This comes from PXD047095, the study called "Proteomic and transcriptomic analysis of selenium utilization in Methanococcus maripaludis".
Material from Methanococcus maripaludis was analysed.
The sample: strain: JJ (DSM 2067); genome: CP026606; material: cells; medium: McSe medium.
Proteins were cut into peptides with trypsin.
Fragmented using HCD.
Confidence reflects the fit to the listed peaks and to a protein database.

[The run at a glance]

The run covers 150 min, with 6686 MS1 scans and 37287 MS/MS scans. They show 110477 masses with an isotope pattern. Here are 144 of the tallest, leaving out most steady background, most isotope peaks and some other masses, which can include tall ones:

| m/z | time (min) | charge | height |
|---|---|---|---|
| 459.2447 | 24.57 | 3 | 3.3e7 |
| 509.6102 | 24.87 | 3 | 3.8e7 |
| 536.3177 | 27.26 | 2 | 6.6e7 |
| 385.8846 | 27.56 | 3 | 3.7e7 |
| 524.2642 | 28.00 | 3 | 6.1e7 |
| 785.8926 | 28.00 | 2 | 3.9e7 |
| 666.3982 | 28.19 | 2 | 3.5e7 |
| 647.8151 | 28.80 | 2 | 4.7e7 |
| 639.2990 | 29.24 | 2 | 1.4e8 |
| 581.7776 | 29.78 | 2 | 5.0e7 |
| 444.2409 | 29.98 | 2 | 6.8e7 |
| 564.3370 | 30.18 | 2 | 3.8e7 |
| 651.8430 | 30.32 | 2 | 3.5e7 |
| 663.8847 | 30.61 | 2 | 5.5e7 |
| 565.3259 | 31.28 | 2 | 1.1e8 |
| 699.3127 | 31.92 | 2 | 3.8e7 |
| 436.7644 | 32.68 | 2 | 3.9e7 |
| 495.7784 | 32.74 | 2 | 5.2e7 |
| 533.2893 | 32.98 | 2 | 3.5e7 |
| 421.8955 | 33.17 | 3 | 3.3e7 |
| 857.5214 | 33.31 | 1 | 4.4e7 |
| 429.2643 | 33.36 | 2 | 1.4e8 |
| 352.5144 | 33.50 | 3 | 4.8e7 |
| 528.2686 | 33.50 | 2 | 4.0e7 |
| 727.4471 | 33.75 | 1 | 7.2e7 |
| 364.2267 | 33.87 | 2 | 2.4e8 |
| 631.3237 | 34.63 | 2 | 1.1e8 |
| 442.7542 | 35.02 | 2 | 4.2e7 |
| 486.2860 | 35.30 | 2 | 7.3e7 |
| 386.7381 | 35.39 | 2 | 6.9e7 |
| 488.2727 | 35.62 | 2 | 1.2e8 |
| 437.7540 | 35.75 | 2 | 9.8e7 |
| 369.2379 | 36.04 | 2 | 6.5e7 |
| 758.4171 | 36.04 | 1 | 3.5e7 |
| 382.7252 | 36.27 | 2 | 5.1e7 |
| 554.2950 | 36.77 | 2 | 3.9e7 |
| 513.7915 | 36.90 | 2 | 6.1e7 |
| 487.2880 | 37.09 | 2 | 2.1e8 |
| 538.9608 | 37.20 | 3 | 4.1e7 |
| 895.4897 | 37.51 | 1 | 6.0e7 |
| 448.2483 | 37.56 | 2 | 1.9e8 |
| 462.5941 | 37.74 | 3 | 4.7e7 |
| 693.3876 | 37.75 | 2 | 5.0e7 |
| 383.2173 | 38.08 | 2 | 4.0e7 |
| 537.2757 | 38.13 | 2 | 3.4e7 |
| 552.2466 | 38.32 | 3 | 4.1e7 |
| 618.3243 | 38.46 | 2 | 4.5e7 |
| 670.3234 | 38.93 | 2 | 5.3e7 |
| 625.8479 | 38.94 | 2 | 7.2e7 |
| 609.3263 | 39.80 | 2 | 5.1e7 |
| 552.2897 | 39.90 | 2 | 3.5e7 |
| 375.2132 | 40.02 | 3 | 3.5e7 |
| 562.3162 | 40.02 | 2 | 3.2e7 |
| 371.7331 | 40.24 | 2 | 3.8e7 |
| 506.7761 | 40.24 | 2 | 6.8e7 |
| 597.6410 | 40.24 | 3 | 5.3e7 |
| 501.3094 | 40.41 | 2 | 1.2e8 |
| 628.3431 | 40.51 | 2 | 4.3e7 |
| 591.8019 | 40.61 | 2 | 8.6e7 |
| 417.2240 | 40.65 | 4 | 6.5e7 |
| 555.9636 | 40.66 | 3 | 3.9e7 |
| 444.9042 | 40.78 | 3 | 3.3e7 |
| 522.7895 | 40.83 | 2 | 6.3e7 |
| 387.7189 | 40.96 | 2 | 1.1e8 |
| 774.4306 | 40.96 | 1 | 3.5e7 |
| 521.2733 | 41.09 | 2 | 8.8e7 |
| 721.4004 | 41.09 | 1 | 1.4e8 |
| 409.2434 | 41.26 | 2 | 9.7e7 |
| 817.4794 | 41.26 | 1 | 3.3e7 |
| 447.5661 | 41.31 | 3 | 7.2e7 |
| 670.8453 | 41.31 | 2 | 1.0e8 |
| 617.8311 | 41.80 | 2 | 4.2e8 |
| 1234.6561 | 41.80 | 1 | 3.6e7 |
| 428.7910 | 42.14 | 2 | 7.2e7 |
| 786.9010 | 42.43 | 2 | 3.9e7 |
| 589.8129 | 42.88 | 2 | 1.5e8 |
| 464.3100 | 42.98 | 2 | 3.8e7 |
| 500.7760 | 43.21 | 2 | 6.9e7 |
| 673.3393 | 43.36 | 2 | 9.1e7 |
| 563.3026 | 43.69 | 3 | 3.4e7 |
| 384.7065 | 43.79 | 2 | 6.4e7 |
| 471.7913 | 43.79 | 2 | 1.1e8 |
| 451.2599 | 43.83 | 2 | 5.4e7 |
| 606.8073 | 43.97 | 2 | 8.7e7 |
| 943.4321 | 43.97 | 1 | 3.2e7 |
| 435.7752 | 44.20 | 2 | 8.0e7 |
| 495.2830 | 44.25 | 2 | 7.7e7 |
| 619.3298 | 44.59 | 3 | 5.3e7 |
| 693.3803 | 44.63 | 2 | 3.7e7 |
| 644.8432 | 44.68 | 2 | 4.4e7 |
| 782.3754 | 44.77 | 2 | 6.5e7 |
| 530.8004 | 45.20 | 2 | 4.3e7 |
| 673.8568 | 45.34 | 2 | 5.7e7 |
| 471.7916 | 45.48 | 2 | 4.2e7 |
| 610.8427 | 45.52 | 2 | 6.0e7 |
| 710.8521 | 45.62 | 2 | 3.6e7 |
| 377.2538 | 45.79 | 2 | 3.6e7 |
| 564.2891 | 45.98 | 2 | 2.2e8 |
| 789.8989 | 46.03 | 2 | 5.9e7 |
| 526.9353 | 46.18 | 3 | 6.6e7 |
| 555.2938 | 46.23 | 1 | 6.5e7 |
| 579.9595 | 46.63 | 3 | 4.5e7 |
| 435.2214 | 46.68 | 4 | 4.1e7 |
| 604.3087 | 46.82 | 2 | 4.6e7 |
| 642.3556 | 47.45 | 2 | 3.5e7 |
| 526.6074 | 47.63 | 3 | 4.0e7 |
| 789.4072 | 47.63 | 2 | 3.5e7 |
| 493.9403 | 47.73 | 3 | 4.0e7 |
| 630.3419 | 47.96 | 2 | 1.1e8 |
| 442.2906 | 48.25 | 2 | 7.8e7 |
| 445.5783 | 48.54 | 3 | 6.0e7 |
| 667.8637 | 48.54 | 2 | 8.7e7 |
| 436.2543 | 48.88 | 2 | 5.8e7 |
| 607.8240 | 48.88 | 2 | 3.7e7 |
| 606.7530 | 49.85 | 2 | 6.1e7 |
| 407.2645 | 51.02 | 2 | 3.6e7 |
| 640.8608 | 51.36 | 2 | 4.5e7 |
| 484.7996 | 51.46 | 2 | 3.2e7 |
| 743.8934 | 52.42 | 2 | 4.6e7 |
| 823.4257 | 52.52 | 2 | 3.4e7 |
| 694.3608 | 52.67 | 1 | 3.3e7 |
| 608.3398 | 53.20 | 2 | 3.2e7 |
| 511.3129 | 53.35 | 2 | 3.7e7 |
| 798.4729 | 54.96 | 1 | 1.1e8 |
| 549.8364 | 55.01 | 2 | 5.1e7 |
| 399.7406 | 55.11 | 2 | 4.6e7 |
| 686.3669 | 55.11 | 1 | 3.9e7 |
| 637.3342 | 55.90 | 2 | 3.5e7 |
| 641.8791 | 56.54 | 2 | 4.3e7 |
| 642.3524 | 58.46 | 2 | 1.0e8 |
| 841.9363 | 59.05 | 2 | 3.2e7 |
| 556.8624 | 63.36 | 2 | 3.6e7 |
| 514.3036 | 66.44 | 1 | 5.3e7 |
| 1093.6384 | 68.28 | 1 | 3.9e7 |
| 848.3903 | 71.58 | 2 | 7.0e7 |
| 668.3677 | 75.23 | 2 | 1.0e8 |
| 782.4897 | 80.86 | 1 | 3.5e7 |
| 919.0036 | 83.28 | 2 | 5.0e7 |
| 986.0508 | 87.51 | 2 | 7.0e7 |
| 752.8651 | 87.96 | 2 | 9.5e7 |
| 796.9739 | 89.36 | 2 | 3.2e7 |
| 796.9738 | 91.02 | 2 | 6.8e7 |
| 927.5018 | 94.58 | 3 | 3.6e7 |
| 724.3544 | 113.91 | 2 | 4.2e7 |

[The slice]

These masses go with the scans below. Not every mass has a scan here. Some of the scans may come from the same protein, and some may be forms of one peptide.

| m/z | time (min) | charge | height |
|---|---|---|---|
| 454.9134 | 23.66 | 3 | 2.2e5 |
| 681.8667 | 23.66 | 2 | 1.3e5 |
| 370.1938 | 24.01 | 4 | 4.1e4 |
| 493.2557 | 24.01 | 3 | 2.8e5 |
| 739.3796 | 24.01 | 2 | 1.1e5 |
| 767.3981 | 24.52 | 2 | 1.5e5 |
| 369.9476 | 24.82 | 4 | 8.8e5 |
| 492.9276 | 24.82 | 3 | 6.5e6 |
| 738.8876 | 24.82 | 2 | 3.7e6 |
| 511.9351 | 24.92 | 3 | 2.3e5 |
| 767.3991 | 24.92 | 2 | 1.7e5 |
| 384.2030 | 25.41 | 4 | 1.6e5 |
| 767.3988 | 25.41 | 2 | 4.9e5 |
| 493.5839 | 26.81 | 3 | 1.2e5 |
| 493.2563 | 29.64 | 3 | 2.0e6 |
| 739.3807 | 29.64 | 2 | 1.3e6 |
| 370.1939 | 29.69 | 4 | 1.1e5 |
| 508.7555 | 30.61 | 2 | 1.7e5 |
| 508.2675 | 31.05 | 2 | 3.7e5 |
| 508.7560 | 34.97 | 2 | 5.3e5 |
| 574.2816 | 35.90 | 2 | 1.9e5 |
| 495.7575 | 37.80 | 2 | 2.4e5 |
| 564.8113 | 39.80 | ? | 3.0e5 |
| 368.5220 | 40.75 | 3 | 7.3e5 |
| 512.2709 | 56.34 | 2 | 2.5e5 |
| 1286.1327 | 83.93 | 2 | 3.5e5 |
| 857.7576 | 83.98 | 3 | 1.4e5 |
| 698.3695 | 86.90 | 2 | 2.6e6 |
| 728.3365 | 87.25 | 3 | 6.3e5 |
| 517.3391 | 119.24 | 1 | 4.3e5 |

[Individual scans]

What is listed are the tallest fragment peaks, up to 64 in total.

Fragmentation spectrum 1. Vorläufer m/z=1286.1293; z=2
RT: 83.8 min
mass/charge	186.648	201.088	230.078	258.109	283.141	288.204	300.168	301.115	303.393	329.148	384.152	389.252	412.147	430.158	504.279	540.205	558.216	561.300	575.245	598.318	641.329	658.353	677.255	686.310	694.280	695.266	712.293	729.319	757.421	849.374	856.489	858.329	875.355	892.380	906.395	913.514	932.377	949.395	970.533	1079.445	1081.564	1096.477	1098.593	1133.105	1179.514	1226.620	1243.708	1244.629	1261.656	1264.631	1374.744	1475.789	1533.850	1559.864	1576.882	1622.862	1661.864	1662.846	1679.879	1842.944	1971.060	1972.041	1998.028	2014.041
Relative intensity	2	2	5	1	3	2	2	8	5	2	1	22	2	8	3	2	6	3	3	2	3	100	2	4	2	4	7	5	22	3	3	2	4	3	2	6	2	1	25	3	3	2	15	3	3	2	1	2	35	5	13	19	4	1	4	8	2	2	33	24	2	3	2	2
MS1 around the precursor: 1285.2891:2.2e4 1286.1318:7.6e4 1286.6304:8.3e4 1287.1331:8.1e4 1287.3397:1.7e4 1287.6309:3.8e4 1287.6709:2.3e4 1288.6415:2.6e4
Proposed peptides:
#1 NDAEQK[Carbamyl]YGFTIYQGGVVPGDTLR (prob. 0.90)
Fragment ions: 201.088 is internal AE, 230.078 is b_2, 258.109 is internal EQ, 288.204 is y_2, 300.168 is internal QK[Carbamyl], 301.115 is b_3, 329.148 is internal AEQ, 389.252 is y_3, 412.147 is b_4-H2O, 430.158 is b_4, 504.279 is y_4, 540.205 is b_5-H2O, 558.216 is b_5, 561.300 is y_5, 641.329 is y_6-NH3, 658.353 is y_6, 712.293 is b_6-NH3, 729.319 is b_6, 757.421 is y_7, 856.489 is y_8, 875.355 is b_7-NH3, 892.380 is b_7, 913.514 is y_9, 932.377 is b_8-NH3, 949.395 is b_8, 970.533 is y_10, 1079.445 is b_9-NH3, 1081.564 is y_11-NH3, 1096.477 is b_9, 1098.593 is y_11, 1179.514 is b_10-H2O, 1244.629 is y_12-NH3, 1261.656 is y_12, 1374.744 is y_13, 1475.789 is y_14, 1622.862 is y_15, 1661.864 is y_16-H2O, 1662.846 is y_16-NH3, 1679.879 is y_16, 1842.944 is y_17, 2014.041 is y_18

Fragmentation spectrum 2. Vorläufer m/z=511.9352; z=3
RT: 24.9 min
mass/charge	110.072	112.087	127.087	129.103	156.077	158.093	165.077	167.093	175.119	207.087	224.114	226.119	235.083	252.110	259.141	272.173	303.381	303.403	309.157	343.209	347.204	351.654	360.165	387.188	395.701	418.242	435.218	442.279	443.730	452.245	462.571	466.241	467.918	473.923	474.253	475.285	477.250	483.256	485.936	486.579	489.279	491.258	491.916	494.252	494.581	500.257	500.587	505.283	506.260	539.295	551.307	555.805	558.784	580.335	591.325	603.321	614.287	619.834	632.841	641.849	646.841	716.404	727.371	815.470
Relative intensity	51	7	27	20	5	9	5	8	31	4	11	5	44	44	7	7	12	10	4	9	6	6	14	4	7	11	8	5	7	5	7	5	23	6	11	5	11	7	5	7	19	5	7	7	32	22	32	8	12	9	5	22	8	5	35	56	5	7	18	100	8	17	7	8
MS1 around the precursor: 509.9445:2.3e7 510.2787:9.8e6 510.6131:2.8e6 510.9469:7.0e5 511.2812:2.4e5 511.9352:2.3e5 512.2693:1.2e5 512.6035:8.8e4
Proposed peptides:
#1 NHTATH[Carbamidomethyl]VINAAATR (prob. 0.90)
Fragment ions: 110.072 is H immonium, 112.087 is R-NH3 immonium, 158.093 is y_1-NH3, 175.119 is y_1, 224.114 is a_2, 235.083 is b_2-NH3, 252.110 is b_2, 259.141 is y_2-NH3, 347.204 is y_3, 351.654 is b_6-NH3++, 360.165 is b_6++, 418.242 is y_4, 466.241 is b_8++, 473.923 is y_13+++, 489.279 is y_5, 505.283 is y_9++, 506.260 is parent-NH3+++, 555.805 is y_10++, 558.784 is b_10++, 591.325 is y_11++, 603.321 is y_6, 632.841 is y_12-H2O++, 641.849 is y_12++, 716.404 is y_7, 815.470 is y_8

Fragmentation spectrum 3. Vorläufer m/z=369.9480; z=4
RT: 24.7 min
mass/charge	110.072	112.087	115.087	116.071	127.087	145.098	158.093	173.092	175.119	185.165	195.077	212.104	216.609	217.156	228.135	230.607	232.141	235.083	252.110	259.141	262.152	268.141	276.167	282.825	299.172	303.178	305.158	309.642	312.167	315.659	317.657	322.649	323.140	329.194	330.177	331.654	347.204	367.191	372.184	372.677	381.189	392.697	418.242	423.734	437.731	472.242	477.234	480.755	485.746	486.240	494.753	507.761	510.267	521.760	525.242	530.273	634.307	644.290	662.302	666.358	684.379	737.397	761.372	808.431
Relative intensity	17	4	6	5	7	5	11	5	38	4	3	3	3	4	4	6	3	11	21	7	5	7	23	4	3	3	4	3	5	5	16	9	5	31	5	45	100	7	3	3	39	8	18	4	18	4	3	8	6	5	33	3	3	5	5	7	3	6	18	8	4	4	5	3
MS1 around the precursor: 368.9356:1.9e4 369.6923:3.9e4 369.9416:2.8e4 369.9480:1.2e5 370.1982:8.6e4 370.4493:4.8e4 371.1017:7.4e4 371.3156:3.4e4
Relative to scan 2, the neutral mass is about 57.02 Da lighter. Shared peaks include that scan's b_2, y_1, y_3 and y_4. Shifted by that mass, divided by the ion's charge: scan 2's b_6++ to 331.654, b_8++ to 437.731, b_10++ to 530.273.
Proposed peptides:
#1 NHTATHVINAAATR (prob. 0.99)
Fragment ions: 110.072 is H immonium, 112.087 is R-NH3 immonium, 145.098 is internal TA-CO, 158.093 is y_1-NH3, 173.092 is internal TA, 175.119 is y_1, 228.135 is internal IN, 235.083 is b_2-NH3, 252.110 is b_2, 259.141 is y_2-NH3, 276.167 is y_2, 299.172 is internal INA, 322.649 is b_6-H2O++, 323.140 is b_6-NH3++, 329.194 is y_3-H2O, 330.177 is y_3-NH3, 331.654 is b_6++, 347.204 is y_3, 372.184 is b_7-H2O++, 372.677 is b_7-NH3++, 381.189 is b_7++, 418.242 is y_4, 437.731 is b_8++, 485.746 is b_9-H2O++, 486.240 is b_9-NH3++, 494.753 is b_9++, 521.760 is b_10-NH3++, 525.242 is b_5, 530.273 is b_10++, 634.307 is a_6, 644.290 is b_6-H2O, 662.302 is b_6, 761.372 is b_7

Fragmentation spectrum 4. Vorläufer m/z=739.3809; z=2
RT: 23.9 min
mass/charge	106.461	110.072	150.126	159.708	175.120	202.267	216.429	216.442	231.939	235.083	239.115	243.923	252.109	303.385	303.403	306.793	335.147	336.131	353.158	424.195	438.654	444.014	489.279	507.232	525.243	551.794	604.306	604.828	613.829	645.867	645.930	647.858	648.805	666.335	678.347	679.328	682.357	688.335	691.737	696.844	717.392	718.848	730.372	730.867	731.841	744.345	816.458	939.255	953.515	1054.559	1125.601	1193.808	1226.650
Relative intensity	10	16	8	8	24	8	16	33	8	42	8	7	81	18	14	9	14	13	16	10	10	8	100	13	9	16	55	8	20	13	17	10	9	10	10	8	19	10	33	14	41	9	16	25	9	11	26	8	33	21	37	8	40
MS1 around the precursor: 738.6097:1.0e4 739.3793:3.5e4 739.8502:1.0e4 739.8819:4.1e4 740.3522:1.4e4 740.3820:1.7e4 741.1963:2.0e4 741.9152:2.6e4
Against scan 3, this peptide measures about 0.98 Da heavier. Recurring here: scan 3's b_2, b_5 and y_1.
Proposed peptides:
#1 NHTATHVIN[Deamidated]AAATR (prob. 0.99)
Fragment ions: 110.072 is H immonium, 175.120 is y_1, 235.083 is b_2-NH3, 239.115 is internal HT, 252.109 is b_2, 335.147 is b_3-H2O, 336.131 is b_3-NH3, 353.158 is b_3, 424.195 is b_4, 489.279 is y_5, 507.232 is b_5-H2O, 525.243 is b_5, 604.306 is y_6, 604.828 is y_12-H2O++, 613.829 is y_12++, 682.357 is y_13++, 717.392 is y_7, 730.372 is parent-H2O++, 730.867 is parent-NH3++, 744.345 is b_7-NH3, 816.458 is y_8, 953.515 is y_9, 1054.559 is y_10, 1125.601 is y_11, 1226.650 is y_12

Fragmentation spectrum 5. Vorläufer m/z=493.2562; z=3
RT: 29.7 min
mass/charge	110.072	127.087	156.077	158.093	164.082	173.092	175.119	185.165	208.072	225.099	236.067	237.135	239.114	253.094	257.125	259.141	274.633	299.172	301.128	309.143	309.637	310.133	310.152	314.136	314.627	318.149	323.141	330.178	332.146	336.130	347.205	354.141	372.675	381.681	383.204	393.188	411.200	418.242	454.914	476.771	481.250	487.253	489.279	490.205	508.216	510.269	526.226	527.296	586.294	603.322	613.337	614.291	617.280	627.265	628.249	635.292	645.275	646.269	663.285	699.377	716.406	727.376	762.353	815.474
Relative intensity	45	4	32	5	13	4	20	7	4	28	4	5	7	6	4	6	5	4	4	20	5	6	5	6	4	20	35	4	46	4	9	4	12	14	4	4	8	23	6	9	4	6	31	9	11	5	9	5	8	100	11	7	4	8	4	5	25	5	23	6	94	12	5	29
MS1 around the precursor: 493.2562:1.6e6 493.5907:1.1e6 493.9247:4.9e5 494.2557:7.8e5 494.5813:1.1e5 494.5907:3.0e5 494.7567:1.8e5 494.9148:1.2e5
Against scan 3, the neutral mass is about 0.98 Da heavier. Recurring here: scan 3's y_1, y_3 and y_4. Moved by the same mass, divided by the ion's charge: scan 3's b_2 to 253.094, b_5 to 526.226, b_6 to 663.285, b_6++ to 332.146, b_7 to 762.353.
Proposed peptides:
#1 N[Deamidated]HTATHVINAAATR (prob. 0.98)
Fragment ions: 110.072 is H immonium, 158.093 is y_1-NH3, 173.092 is internal TA, 175.119 is y_1, 225.099 is a_2, 236.067 is b_2-NH3, 237.135 is internal HV, 239.114 is internal HT, 253.094 is b_2, 257.125 is internal NAA, 259.141 is y_2-NH3, 299.172 is internal INA, 310.152 is internal HTA, 323.141 is b_6-H2O++, 330.178 is y_3-NH3, 332.146 is b_6++, 336.130 is b_3-H2O, 347.205 is y_3, 354.141 is b_3, 372.675 is b_7-H2O++, 381.681 is b_7++, 411.200 is internal HTAT, 418.242 is y_4, 454.914 is y_13+++, 476.771 is y_9++, 487.253 is parent-H2O+++, 489.279 is y_5, 508.216 is b_5-H2O, 526.226 is b_5, 527.296 is y_10++, 586.294 is y_6-NH3, 603.322 is y_6, 613.337 is y_12++, 635.292 is a_6, 645.275 is b_6-H2O, 663.285 is b_6, 699.377 is y_7-NH3, 716.406 is y_7, 762.353 is b_7, 815.474 is y_8

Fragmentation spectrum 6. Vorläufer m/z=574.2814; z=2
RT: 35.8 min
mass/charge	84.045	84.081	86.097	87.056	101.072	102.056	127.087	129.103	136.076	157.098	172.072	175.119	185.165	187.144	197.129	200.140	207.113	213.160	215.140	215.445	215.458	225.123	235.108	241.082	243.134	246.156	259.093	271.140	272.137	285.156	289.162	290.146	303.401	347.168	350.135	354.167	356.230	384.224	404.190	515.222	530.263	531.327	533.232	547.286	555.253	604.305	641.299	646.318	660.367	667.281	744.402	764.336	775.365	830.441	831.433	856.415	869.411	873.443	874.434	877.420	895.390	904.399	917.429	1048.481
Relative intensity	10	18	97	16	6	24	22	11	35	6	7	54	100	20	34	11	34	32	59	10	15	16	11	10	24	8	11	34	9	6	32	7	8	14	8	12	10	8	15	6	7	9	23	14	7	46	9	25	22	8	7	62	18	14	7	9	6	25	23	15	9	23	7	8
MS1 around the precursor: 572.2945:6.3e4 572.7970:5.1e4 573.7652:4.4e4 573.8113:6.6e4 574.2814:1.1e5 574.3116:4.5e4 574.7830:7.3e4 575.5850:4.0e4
Proposed peptides:
#1 VGNLC[Carbamidomethyl]GSIGDR (prob. 0.99)
Fragment ions: 86.097 is L/I immonium, 87.056 is N immonium, 129.103 is a_2, 157.098 is b_2, 175.119 is y_1, 271.140 is b_3, 272.137 is y_2-H2O, 285.156 is internal GNL, 290.146 is y_2, 347.168 is y_3, 356.230 is a_4, 384.224 is b_4, 530.263 is y_5-NH3, 547.286 is y_5, 604.305 is y_6, 764.336 is y_7, 877.420 is y_8, 1048.481 is y_10

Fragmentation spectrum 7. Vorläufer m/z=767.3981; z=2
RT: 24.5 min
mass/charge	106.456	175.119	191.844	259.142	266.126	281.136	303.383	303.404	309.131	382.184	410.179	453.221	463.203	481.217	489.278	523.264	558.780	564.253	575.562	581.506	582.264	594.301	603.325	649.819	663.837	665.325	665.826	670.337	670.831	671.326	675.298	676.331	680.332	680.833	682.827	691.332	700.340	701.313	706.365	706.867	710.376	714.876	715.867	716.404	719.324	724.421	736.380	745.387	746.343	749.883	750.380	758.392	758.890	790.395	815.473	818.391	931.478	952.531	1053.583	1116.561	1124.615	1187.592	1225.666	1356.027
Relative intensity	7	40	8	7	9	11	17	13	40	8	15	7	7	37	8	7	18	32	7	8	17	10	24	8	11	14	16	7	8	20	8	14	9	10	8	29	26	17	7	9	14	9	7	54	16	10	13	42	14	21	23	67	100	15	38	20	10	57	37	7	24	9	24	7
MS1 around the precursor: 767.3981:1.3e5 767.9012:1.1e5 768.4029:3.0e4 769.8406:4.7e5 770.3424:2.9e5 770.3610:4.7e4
Same neutral mass as scan 2, in a different charge state and at about the same time. A modification may sit on another residue here, which would move the fragments between the two sites. The peaks in common include that scan's b_10++, y_1, y_5, y_6, y_7 and y_8.
Proposed peptides:
#1 NH[Carbamidomethyl]TATHVINAAATR (prob. 0.65)
#2 [Carbamidomethyl]-NHTATHVINAAATR (prob. 0.10)
Fragment ions for the first candidate: 175.119 is y_1, 259.142 is y_2-NH3, 281.136 is a_2, 309.131 is b_2, 382.184 is a_3, 410.179 is b_3, 453.221 is a_4, 463.203 is b_4-H2O, 481.217 is b_4, 489.278 is y_5, 523.264 is b_9++, 558.780 is b_10++, 564.253 is b_5-H2O, 582.264 is b_5, 594.301 is b_11++, 603.325 is y_6, 691.332 is a_6, 701.313 is b_6-H2O, 710.376 is y_13++, 716.404 is y_7, 719.324 is b_6, 758.392 is parent-H2O++, 758.890 is parent-NH3++, 790.395 is a_7, 815.473 is y_8, 818.391 is b_7, 931.478 is b_8, 952.531 is y_9, 1053.583 is y_10, 1116.561 is b_10, 1124.615 is y_11, 1187.592 is b_11, 1225.666 is y_12

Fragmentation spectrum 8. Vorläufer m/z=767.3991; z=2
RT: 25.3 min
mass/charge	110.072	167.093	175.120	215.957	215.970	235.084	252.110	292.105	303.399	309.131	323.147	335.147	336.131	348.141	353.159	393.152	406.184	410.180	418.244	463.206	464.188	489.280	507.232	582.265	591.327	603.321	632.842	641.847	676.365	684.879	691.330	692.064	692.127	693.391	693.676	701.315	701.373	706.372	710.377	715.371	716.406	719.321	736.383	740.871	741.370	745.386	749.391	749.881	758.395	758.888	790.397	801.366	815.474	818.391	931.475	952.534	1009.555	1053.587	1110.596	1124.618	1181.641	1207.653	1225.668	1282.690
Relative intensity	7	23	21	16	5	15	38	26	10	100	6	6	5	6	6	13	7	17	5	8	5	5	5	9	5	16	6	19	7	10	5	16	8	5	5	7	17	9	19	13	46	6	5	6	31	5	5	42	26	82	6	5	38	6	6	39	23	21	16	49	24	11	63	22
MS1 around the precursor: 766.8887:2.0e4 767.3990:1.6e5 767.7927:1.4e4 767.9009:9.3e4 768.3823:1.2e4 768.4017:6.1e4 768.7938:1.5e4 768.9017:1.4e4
The same neutral mass as scan 2, at another charge and at about the same time. Recurring here: that scan's y_1, y_4, y_5, y_6, y_7, y_8, y_11++ and y_12++.
Proposed peptides:
#1 NHTATH[Carbamidomethyl]VINAAATR (prob. 0.50)
#2 NH[Carbamidomethyl]TATHVINAAATR (prob. 0.20)
Fragment ions for the first candidate: 110.072 is H immonium, 175.120 is y_1, 235.084 is b_2-NH3, 252.110 is b_2, 335.147 is b_3-H2O, 336.131 is b_3-NH3, 353.159 is b_3, 406.184 is b_4-H2O, 418.244 is y_4, 489.280 is y_5, 507.232 is b_5-H2O, 591.327 is y_11++, 603.321 is y_6, 632.842 is y_12-H2O++, 641.847 is y_12++, 691.330 is a_6, 701.315 is b_6-H2O, 701.373 is y_13-H2O++, 710.377 is y_13++, 716.406 is y_7, 719.321 is b_6, 758.395 is parent-H2O++, 758.888 is parent-NH3++, 790.397 is a_7, 801.366 is b_7-NH3, 815.474 is y_8, 818.391 is b_7, 931.475 is b_8, 1009.555 is y_9, 1110.596 is y_10, 1181.641 is y_11, 1282.690 is y_12

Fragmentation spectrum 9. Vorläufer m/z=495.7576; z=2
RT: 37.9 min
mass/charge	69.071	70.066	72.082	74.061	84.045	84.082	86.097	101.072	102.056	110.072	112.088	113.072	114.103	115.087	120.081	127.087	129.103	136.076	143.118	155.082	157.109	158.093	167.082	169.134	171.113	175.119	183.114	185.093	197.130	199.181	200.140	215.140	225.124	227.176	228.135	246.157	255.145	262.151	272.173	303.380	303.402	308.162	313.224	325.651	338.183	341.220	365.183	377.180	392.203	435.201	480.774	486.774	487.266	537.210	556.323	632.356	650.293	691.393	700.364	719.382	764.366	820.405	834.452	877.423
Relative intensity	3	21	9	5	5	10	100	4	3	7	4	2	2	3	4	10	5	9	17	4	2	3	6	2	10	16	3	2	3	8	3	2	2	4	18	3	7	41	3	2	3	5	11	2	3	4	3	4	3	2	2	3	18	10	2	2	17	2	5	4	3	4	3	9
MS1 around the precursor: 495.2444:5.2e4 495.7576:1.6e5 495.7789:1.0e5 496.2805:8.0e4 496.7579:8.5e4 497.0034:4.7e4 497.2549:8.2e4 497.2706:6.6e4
Proposed peptides:
#1 LGGIIC[Carbamidomethyl]N[Deamidated]SR (prob. 0.99)
Fragment ions: 86.097 is L/I immonium, 112.088 is R-NH3 immonium, 143.118 is a_2, 157.109 is y_1-H2O, 158.093 is y_1-NH3, 171.113 is b_2, 175.119 is y_1, 199.181 is internal II-CO, 200.140 is a_3, 227.176 is internal II, 228.135 is b_3, 262.151 is y_2, 313.224 is a_4, 325.651 is y_5++, 341.220 is b_4, 377.180 is y_3, 537.210 is y_4, 650.293 is y_5, 820.405 is y_7, 877.423 is y_8

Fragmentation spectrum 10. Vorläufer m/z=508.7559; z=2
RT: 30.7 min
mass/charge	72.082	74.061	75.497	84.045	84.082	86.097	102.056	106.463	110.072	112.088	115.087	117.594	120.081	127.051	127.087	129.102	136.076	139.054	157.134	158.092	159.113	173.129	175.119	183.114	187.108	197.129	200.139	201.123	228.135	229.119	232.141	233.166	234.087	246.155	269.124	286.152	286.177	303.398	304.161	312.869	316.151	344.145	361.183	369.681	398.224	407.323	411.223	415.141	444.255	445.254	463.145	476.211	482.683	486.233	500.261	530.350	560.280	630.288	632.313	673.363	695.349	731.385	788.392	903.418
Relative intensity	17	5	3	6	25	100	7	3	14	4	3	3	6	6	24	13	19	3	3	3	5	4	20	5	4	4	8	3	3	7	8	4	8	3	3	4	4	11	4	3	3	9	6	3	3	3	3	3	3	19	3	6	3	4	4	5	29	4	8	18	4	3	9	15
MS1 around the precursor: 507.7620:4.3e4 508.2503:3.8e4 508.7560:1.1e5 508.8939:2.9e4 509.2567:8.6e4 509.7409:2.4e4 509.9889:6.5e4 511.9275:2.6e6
Proposed peptides:
#1 LN[Deamidated]DIDNVGR (prob. 0.99)
Fragment ions: 72.082 is V immonium, 86.097 is L/I immonium, 112.088 is R-NH3 immonium, 158.092 is y_1-NH3, 175.119 is y_1, 201.123 is a_2, 229.119 is b_2, 232.141 is y_2, 316.151 is a_3, 344.145 is b_3, 445.254 is y_4, 560.280 is y_5, 673.363 is y_6, 788.392 is y_7, 903.418 is y_8

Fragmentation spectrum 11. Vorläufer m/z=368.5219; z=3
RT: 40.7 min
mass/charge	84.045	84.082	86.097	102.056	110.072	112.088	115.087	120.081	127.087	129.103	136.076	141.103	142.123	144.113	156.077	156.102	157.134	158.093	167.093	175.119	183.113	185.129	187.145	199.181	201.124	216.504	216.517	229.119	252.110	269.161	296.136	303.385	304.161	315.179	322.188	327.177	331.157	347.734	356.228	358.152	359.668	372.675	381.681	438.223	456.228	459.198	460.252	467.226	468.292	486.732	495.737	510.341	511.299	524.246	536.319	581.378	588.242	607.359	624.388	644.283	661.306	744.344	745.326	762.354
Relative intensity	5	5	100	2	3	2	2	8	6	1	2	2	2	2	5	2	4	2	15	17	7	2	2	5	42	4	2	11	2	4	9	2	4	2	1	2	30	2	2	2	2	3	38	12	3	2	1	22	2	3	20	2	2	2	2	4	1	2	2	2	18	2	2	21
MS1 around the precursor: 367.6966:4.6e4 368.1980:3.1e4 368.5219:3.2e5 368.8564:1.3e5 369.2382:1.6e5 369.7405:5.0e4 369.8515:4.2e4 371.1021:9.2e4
Proposed peptides:
#1 LDITH[Carbamidomethyl]YER (prob. 0.75)
Fragment ions: 84.045 is E-H2O immonium, 86.097 is L/I immonium, 102.056 is E immonium, 110.072 is H immonium, 112.088 is R-NH3 immonium, 136.076 is Y immonium, 158.093 is y_1-NH3, 175.119 is y_1, 201.124 is a_2, 229.119 is b_2, 296.136 is internal TH[Carbamidomethyl], 304.161 is y_2, 331.157 is y_4++, 358.152 is internal H[Carbamidomethyl]Y, 372.675 is y_5-H2O++, 381.681 is y_5++, 438.223 is y_6++, 459.198 is internal TH[Carbamidomethyl]Y, 467.226 is y_3, 486.732 is y_7-H2O++, 495.737 is y_7++, 524.246 is internal DITH[Carbamidomethyl], 588.242 is internal TH[Carbamidomethyl]YE, 644.283 is y_4-NH3, 661.306 is y_4, 744.344 is y_5-H2O, 745.326 is y_5-NH3, 762.354 is y_5

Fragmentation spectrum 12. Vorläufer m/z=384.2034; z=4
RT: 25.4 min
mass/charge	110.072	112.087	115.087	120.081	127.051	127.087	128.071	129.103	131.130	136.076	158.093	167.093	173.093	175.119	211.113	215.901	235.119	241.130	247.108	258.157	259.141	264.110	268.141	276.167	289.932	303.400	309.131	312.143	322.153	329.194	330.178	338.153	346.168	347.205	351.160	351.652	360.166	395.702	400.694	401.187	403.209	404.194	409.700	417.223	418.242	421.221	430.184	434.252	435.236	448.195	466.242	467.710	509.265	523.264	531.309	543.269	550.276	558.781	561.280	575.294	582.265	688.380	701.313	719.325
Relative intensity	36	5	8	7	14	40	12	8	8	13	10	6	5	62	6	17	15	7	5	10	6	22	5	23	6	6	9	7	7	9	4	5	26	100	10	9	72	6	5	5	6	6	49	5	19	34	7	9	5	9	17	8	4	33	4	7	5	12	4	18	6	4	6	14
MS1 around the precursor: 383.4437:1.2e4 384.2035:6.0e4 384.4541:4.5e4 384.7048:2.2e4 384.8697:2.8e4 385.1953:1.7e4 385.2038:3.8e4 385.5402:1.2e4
Same neutral mass as scan 2, in a different charge state and at about the same time. A modification may sit on another residue here, which would move the fragments between the two sites. The peaks in common include that scan's b_6++, b_8++, b_10++, y_1, y_3 and y_4.
Proposed peptides:
#1 [Carbamidomethyl]-NHTATHVINAAATR (prob. 0.55)
#2 NH[Carbamidomethyl]TATHVINAAATR (prob. 0.15)
Fragment ions for the first candidate: 110.072 is H immonium, 112.087 is R-NH3 immonium, 158.093 is y_1-NH3, 173.093 is internal TA, 175.119 is y_1, 258.157 is y_2-H2O, 259.141 is y_2-NH3, 276.167 is y_2, 309.131 is b_2, 329.194 is y_3-H2O, 330.178 is y_3-NH3, 347.205 is y_3, 351.160 is b_6-H2O++, 351.652 is b_6-NH3++, 360.166 is b_6++, 400.694 is b_7-H2O++, 401.187 is b_7-NH3++, 409.700 is b_7++, 418.242 is y_4, 466.242 is b_8++, 523.264 is b_9++, 558.781 is b_10++, 582.265 is b_5, 701.313 is b_6-H2O, 719.325 is b_6

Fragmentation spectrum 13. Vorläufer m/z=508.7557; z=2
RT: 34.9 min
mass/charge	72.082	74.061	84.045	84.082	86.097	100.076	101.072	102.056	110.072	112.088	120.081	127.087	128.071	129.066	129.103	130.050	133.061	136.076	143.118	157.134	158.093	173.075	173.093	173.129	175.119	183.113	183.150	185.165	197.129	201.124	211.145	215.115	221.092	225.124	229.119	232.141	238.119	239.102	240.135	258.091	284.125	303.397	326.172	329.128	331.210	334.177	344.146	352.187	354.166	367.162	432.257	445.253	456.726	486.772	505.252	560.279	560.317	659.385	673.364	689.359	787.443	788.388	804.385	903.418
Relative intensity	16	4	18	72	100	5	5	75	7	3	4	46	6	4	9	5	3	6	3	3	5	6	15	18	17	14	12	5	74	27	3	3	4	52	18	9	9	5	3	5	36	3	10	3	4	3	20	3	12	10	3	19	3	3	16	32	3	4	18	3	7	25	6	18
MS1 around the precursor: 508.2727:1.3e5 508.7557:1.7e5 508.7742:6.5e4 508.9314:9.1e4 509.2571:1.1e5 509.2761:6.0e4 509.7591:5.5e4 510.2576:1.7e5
The same precursor as scan 10, but 4 min later. The peaks in common include that scan's b_3, y_1, y_2, y_4, y_5, y_6, y_7 and y_8.
Proposed peptides:
#1 LN[Deamidated]DIDNVGR (prob. 0.99)
Fragment ions: 72.082 is V immonium, 86.097 is L/I immonium, 112.088 is R-NH3 immonium, 158.093 is y_1-NH3, 175.119 is y_1, 201.124 is a_2, 215.115 is y_2-NH3, 229.119 is b_2, 232.141 is y_2, 331.210 is y_3, 344.146 is b_3, 445.253 is y_4, 560.279 is y_5, 673.364 is y_6, 788.388 is y_7, 903.418 is y_8

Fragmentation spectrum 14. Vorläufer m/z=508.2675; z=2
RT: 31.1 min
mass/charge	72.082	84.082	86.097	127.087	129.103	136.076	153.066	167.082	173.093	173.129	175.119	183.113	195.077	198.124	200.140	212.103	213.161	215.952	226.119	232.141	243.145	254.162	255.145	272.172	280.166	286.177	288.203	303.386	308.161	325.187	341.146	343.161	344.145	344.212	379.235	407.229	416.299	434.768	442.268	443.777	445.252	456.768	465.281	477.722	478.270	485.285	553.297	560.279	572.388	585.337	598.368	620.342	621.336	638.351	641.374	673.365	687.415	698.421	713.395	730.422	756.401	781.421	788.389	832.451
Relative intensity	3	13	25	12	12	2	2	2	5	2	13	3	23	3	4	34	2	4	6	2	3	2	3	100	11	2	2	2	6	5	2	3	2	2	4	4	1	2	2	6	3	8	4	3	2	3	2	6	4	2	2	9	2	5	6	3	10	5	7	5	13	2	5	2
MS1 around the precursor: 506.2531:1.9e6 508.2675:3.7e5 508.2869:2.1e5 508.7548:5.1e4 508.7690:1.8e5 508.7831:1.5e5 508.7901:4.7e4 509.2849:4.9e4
Against scan 13, this peptide measures about 0.98 Da lighter. Recurring here: that scan's y_1, y_2, y_4, y_5, y_6 and y_7. Shifted by that mass: scan 13's b_3 to 343.161.
Proposed peptides:
#1 LNDIDNVGR (prob. 0.75)
Fragment ions: 72.082 is V immonium, 86.097 is L/I immonium, 175.119 is y_1, 200.140 is a_2, 232.141 is y_2, 343.161 is b_3, 445.252 is y_4, 560.279 is y_5, 673.365 is y_6, 788.389 is y_7

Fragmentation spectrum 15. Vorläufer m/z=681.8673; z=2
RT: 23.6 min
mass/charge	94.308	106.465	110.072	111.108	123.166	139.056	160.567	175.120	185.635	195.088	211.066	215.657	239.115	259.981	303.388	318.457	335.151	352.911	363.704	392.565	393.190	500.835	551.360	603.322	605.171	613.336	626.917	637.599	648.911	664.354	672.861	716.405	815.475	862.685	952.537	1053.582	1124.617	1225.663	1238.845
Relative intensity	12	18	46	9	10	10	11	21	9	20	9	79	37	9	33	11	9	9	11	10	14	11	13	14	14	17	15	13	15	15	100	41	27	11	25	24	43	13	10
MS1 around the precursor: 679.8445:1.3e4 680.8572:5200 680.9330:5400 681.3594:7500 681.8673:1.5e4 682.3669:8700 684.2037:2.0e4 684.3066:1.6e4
Relative to scan 2, this peptide measures about 171.06 Da lighter. Shared peaks include scan 2's y_1, y_6, y_7 and y_8.
Proposed peptides:
#1 HTATHVINAAATR (prob. 0.99)
Fragment ions: 110.072 is H immonium, 175.120 is y_1, 239.115 is b_2, 393.190 is b_4-H2O, 603.322 is y_6, 613.336 is y_12++, 672.861 is parent-H2O++, 716.405 is y_7, 815.475 is y_8, 952.537 is y_9, 1053.582 is y_10, 1124.617 is y_11, 1225.663 is y_12

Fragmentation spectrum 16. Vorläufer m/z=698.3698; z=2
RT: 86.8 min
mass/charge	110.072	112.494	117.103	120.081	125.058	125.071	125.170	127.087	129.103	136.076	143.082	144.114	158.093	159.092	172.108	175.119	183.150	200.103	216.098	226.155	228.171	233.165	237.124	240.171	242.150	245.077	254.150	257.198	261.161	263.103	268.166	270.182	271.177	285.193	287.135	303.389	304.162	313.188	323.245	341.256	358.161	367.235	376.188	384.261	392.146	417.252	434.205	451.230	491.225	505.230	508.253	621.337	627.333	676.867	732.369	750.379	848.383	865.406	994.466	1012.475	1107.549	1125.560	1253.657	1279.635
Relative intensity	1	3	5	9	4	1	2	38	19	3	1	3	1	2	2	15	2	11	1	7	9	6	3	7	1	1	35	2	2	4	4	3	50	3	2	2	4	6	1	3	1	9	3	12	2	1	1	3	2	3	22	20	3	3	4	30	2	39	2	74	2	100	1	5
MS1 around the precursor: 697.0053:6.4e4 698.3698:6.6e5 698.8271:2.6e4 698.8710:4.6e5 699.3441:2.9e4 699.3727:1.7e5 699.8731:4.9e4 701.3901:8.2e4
Proposed peptides:
#1 VK[Carbamyl]LFDELGFER (prob. 0.55)
#2 [Carbamyl]-VKLFDELGFER (prob. 0.35)
Fragment ions for the first candidate: 120.081 is F immonium, 158.093 is y_1-NH3, 175.119 is y_1, 233.165 is internal LF-CO, 245.077 is internal DE, 254.150 is b_2-NH3, 257.198 is internal K[Carbamyl]L-CO, 261.161 is internal LF, 263.103 is internal FD, 271.177 is b_2, 285.193 is internal K[Carbamyl]L, 287.135 is y_2-NH3, 304.162 is y_2, 358.161 is internal DEL, 367.235 is b_3-NH3, 376.188 is internal LFD, 384.261 is b_3, 392.146 is internal FDE, 434.205 is y_3-NH3, 451.230 is y_3, 491.225 is y_4-NH3, 505.230 is internal LFDE, 508.253 is y_4, 621.337 is y_5, 732.369 is y_6-H2O, 750.379 is y_6, 848.383 is y_7-NH3, 865.406 is y_7, 994.466 is y_8-H2O, 1012.475 is y_8, 1107.549 is y_9-H2O, 1125.560 is y_9, 1279.635 is y_10-NH3

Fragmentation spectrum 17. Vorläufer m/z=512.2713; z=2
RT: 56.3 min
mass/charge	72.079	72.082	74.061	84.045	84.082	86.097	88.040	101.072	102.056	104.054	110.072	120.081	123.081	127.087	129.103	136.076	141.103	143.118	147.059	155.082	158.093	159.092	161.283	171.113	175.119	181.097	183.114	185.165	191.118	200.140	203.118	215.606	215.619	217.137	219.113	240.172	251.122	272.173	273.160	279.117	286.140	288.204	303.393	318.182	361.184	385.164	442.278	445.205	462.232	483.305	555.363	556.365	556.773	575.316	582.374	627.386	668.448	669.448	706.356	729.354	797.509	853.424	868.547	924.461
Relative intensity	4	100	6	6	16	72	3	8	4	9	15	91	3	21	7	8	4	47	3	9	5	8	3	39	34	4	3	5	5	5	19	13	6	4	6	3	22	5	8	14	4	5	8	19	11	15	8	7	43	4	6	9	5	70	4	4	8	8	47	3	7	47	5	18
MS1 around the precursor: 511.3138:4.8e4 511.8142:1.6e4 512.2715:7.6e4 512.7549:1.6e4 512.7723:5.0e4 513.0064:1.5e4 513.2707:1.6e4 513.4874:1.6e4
Proposed peptides:
#1 VAFMITGER (prob. 0.99)
Fragment ions: 72.082 is V immonium, 74.061 is T immonium, 84.045 is E-H2O immonium, 86.097 is L/I immonium, 102.056 is E immonium, 104.054 is M immonium, 120.081 is F immonium, 143.118 is a_2, 158.093 is y_1-NH3, 171.113 is b_2, 175.119 is y_1, 191.118 is internal AF-CO, 219.113 is internal AF, 251.122 is internal FM-CO, 279.117 is internal FM, 318.182 is b_3, 361.184 is y_3, 445.205 is y_4-NH3, 462.232 is y_4, 575.316 is y_5, 706.356 is y_6, 853.424 is y_7, 924.461 is y_8

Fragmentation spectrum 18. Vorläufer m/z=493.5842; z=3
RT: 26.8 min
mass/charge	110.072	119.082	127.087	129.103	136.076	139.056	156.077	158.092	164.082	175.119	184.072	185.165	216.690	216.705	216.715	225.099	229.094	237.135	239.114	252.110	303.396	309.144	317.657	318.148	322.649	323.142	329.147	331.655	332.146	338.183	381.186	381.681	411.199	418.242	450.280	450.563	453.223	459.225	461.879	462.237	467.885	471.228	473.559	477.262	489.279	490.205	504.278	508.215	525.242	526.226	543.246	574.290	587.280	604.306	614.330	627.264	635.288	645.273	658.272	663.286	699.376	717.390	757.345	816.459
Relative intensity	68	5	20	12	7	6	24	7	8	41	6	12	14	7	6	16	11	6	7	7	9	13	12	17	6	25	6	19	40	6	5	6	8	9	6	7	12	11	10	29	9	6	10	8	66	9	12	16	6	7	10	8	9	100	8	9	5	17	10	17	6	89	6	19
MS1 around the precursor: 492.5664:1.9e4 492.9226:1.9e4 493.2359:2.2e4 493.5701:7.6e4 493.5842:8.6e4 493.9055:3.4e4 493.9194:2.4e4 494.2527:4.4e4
Proposed peptides:
#1 N[Deamidated]HTATHVIN[Deamidated]AAATR (prob. 0.50)
Fragment ions: 110.072 is H immonium, 158.092 is y_1-NH3, 175.119 is y_1, 225.099 is a_2, 237.135 is internal HV, 239.114 is internal HT, 323.142 is b_6-H2O++, 329.147 is internal N[Deamidated]AAA, 332.146 is b_6++, 338.183 is internal THV, 381.681 is b_7++, 411.199 is internal HTAT, 418.242 is y_4, 477.262 is y_9++, 489.279 is y_5, 508.215 is b_5-H2O, 526.226 is b_5, 587.280 is y_6-NH3, 604.306 is y_6, 635.288 is a_6, 645.273 is b_6-H2O, 663.286 is b_6, 699.376 is y_7-H2O, 717.390 is y_7, 816.459 is y_8

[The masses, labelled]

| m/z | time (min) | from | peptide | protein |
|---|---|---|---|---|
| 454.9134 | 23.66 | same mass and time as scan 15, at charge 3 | HTATHVINAAATR | alaS |
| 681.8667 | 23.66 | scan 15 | HTATHVINAAATR | alaS |
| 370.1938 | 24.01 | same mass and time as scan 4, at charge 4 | NHTATHVIN[Deamidated]AAATR | alaS |
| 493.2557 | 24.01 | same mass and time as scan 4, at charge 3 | NHTATHVIN[Deamidated]AAATR | alaS |
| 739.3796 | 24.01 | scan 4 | NHTATHVIN[Deamidated]AAATR | alaS |
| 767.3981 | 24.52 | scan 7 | NH[Carbamidomethyl]TATHVINAAATR (uncertain) | alaS, if the peptide is right |
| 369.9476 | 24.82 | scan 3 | NHTATHVINAAATR | alaS |
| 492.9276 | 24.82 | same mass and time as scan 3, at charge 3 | NHTATHVINAAATR | alaS |
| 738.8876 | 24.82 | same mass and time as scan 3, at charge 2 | NHTATHVINAAATR | alaS |
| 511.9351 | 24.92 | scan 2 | NHTATH[Carbamidomethyl]VINAAATR | alaS |
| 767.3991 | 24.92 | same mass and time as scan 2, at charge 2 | NHTATH[Carbamidomethyl]VINAAATR | alaS |
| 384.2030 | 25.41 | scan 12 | [Carbamidomethyl]-NHTATHVINAAATR (uncertain) | alaS, if the peptide is right |
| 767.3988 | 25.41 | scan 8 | NHTATH[Carbamidomethyl]VINAAATR (uncertain) | alaS, if the peptide is right |
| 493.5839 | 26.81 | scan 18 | N[Deamidated]HTATHVIN[Deamidated]AAATR (only a guess) | alaS, if the peptide is right |
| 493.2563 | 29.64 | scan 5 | N[Deamidated]HTATHVINAAATR | alaS |
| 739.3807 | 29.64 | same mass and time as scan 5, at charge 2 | N[Deamidated]HTATHVINAAATR | alaS |
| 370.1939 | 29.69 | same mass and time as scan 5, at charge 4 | N[Deamidated]HTATHVINAAATR | alaS |
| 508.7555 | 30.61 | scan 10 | LN[Deamidated]DIDNVGR | alaS |
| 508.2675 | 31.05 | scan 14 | LNDIDNVGR (uncertain) | alaS, if the peptide is right |
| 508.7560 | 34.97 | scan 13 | LN[Deamidated]DIDNVGR | alaS |
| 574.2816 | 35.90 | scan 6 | VGNLC[Carbamidomethyl]GSIGDR | Phosphate-specific transport system accessory protein PhoU (A0A2L1CCN2) |
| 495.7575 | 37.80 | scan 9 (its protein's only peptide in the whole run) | LGGIIC[Carbamidomethyl]N[Deamidated]SR | nifH (rests on one peptide) |
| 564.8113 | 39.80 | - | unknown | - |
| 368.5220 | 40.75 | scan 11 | LDITH[Carbamidomethyl]YER (uncertain) | alaS, if the peptide is right |
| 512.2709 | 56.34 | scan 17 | VAFMITGER | Phosphate-specific transport system accessory protein PhoU (A0A2L1CCN2) |
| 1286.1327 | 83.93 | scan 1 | NDAEQK[Carbamyl]YGFTIYQGGVVPGDTLR | alaS |
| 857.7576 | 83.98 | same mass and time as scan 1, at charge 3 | NDAEQK[Carbamyl]YGFTIYQGGVVPGDTLR | alaS |
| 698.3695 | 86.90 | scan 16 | VK[Carbamyl]LFDELGFER (site uncertain) | alaS |
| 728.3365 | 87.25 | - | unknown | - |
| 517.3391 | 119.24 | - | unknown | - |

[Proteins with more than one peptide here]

- Scans 1, 2, 3, 4, 5, 10, 13, 15 and 16: 5 peptides of Alanine--tRNA ligase (alaS, P61710). These scans cover residues 9-19, 129-137, 595-608 and 666-688 of its 892 residues. Scans 7, 8, 11, 12, 14 and 18 may belong here too.
- Scans 6 and 17: 2 peptides of Phosphate-specific transport system accessory protein PhoU (HNP94_000629, A0A2L1CCN2). These scans cover residues 195-214 of its 233 residues.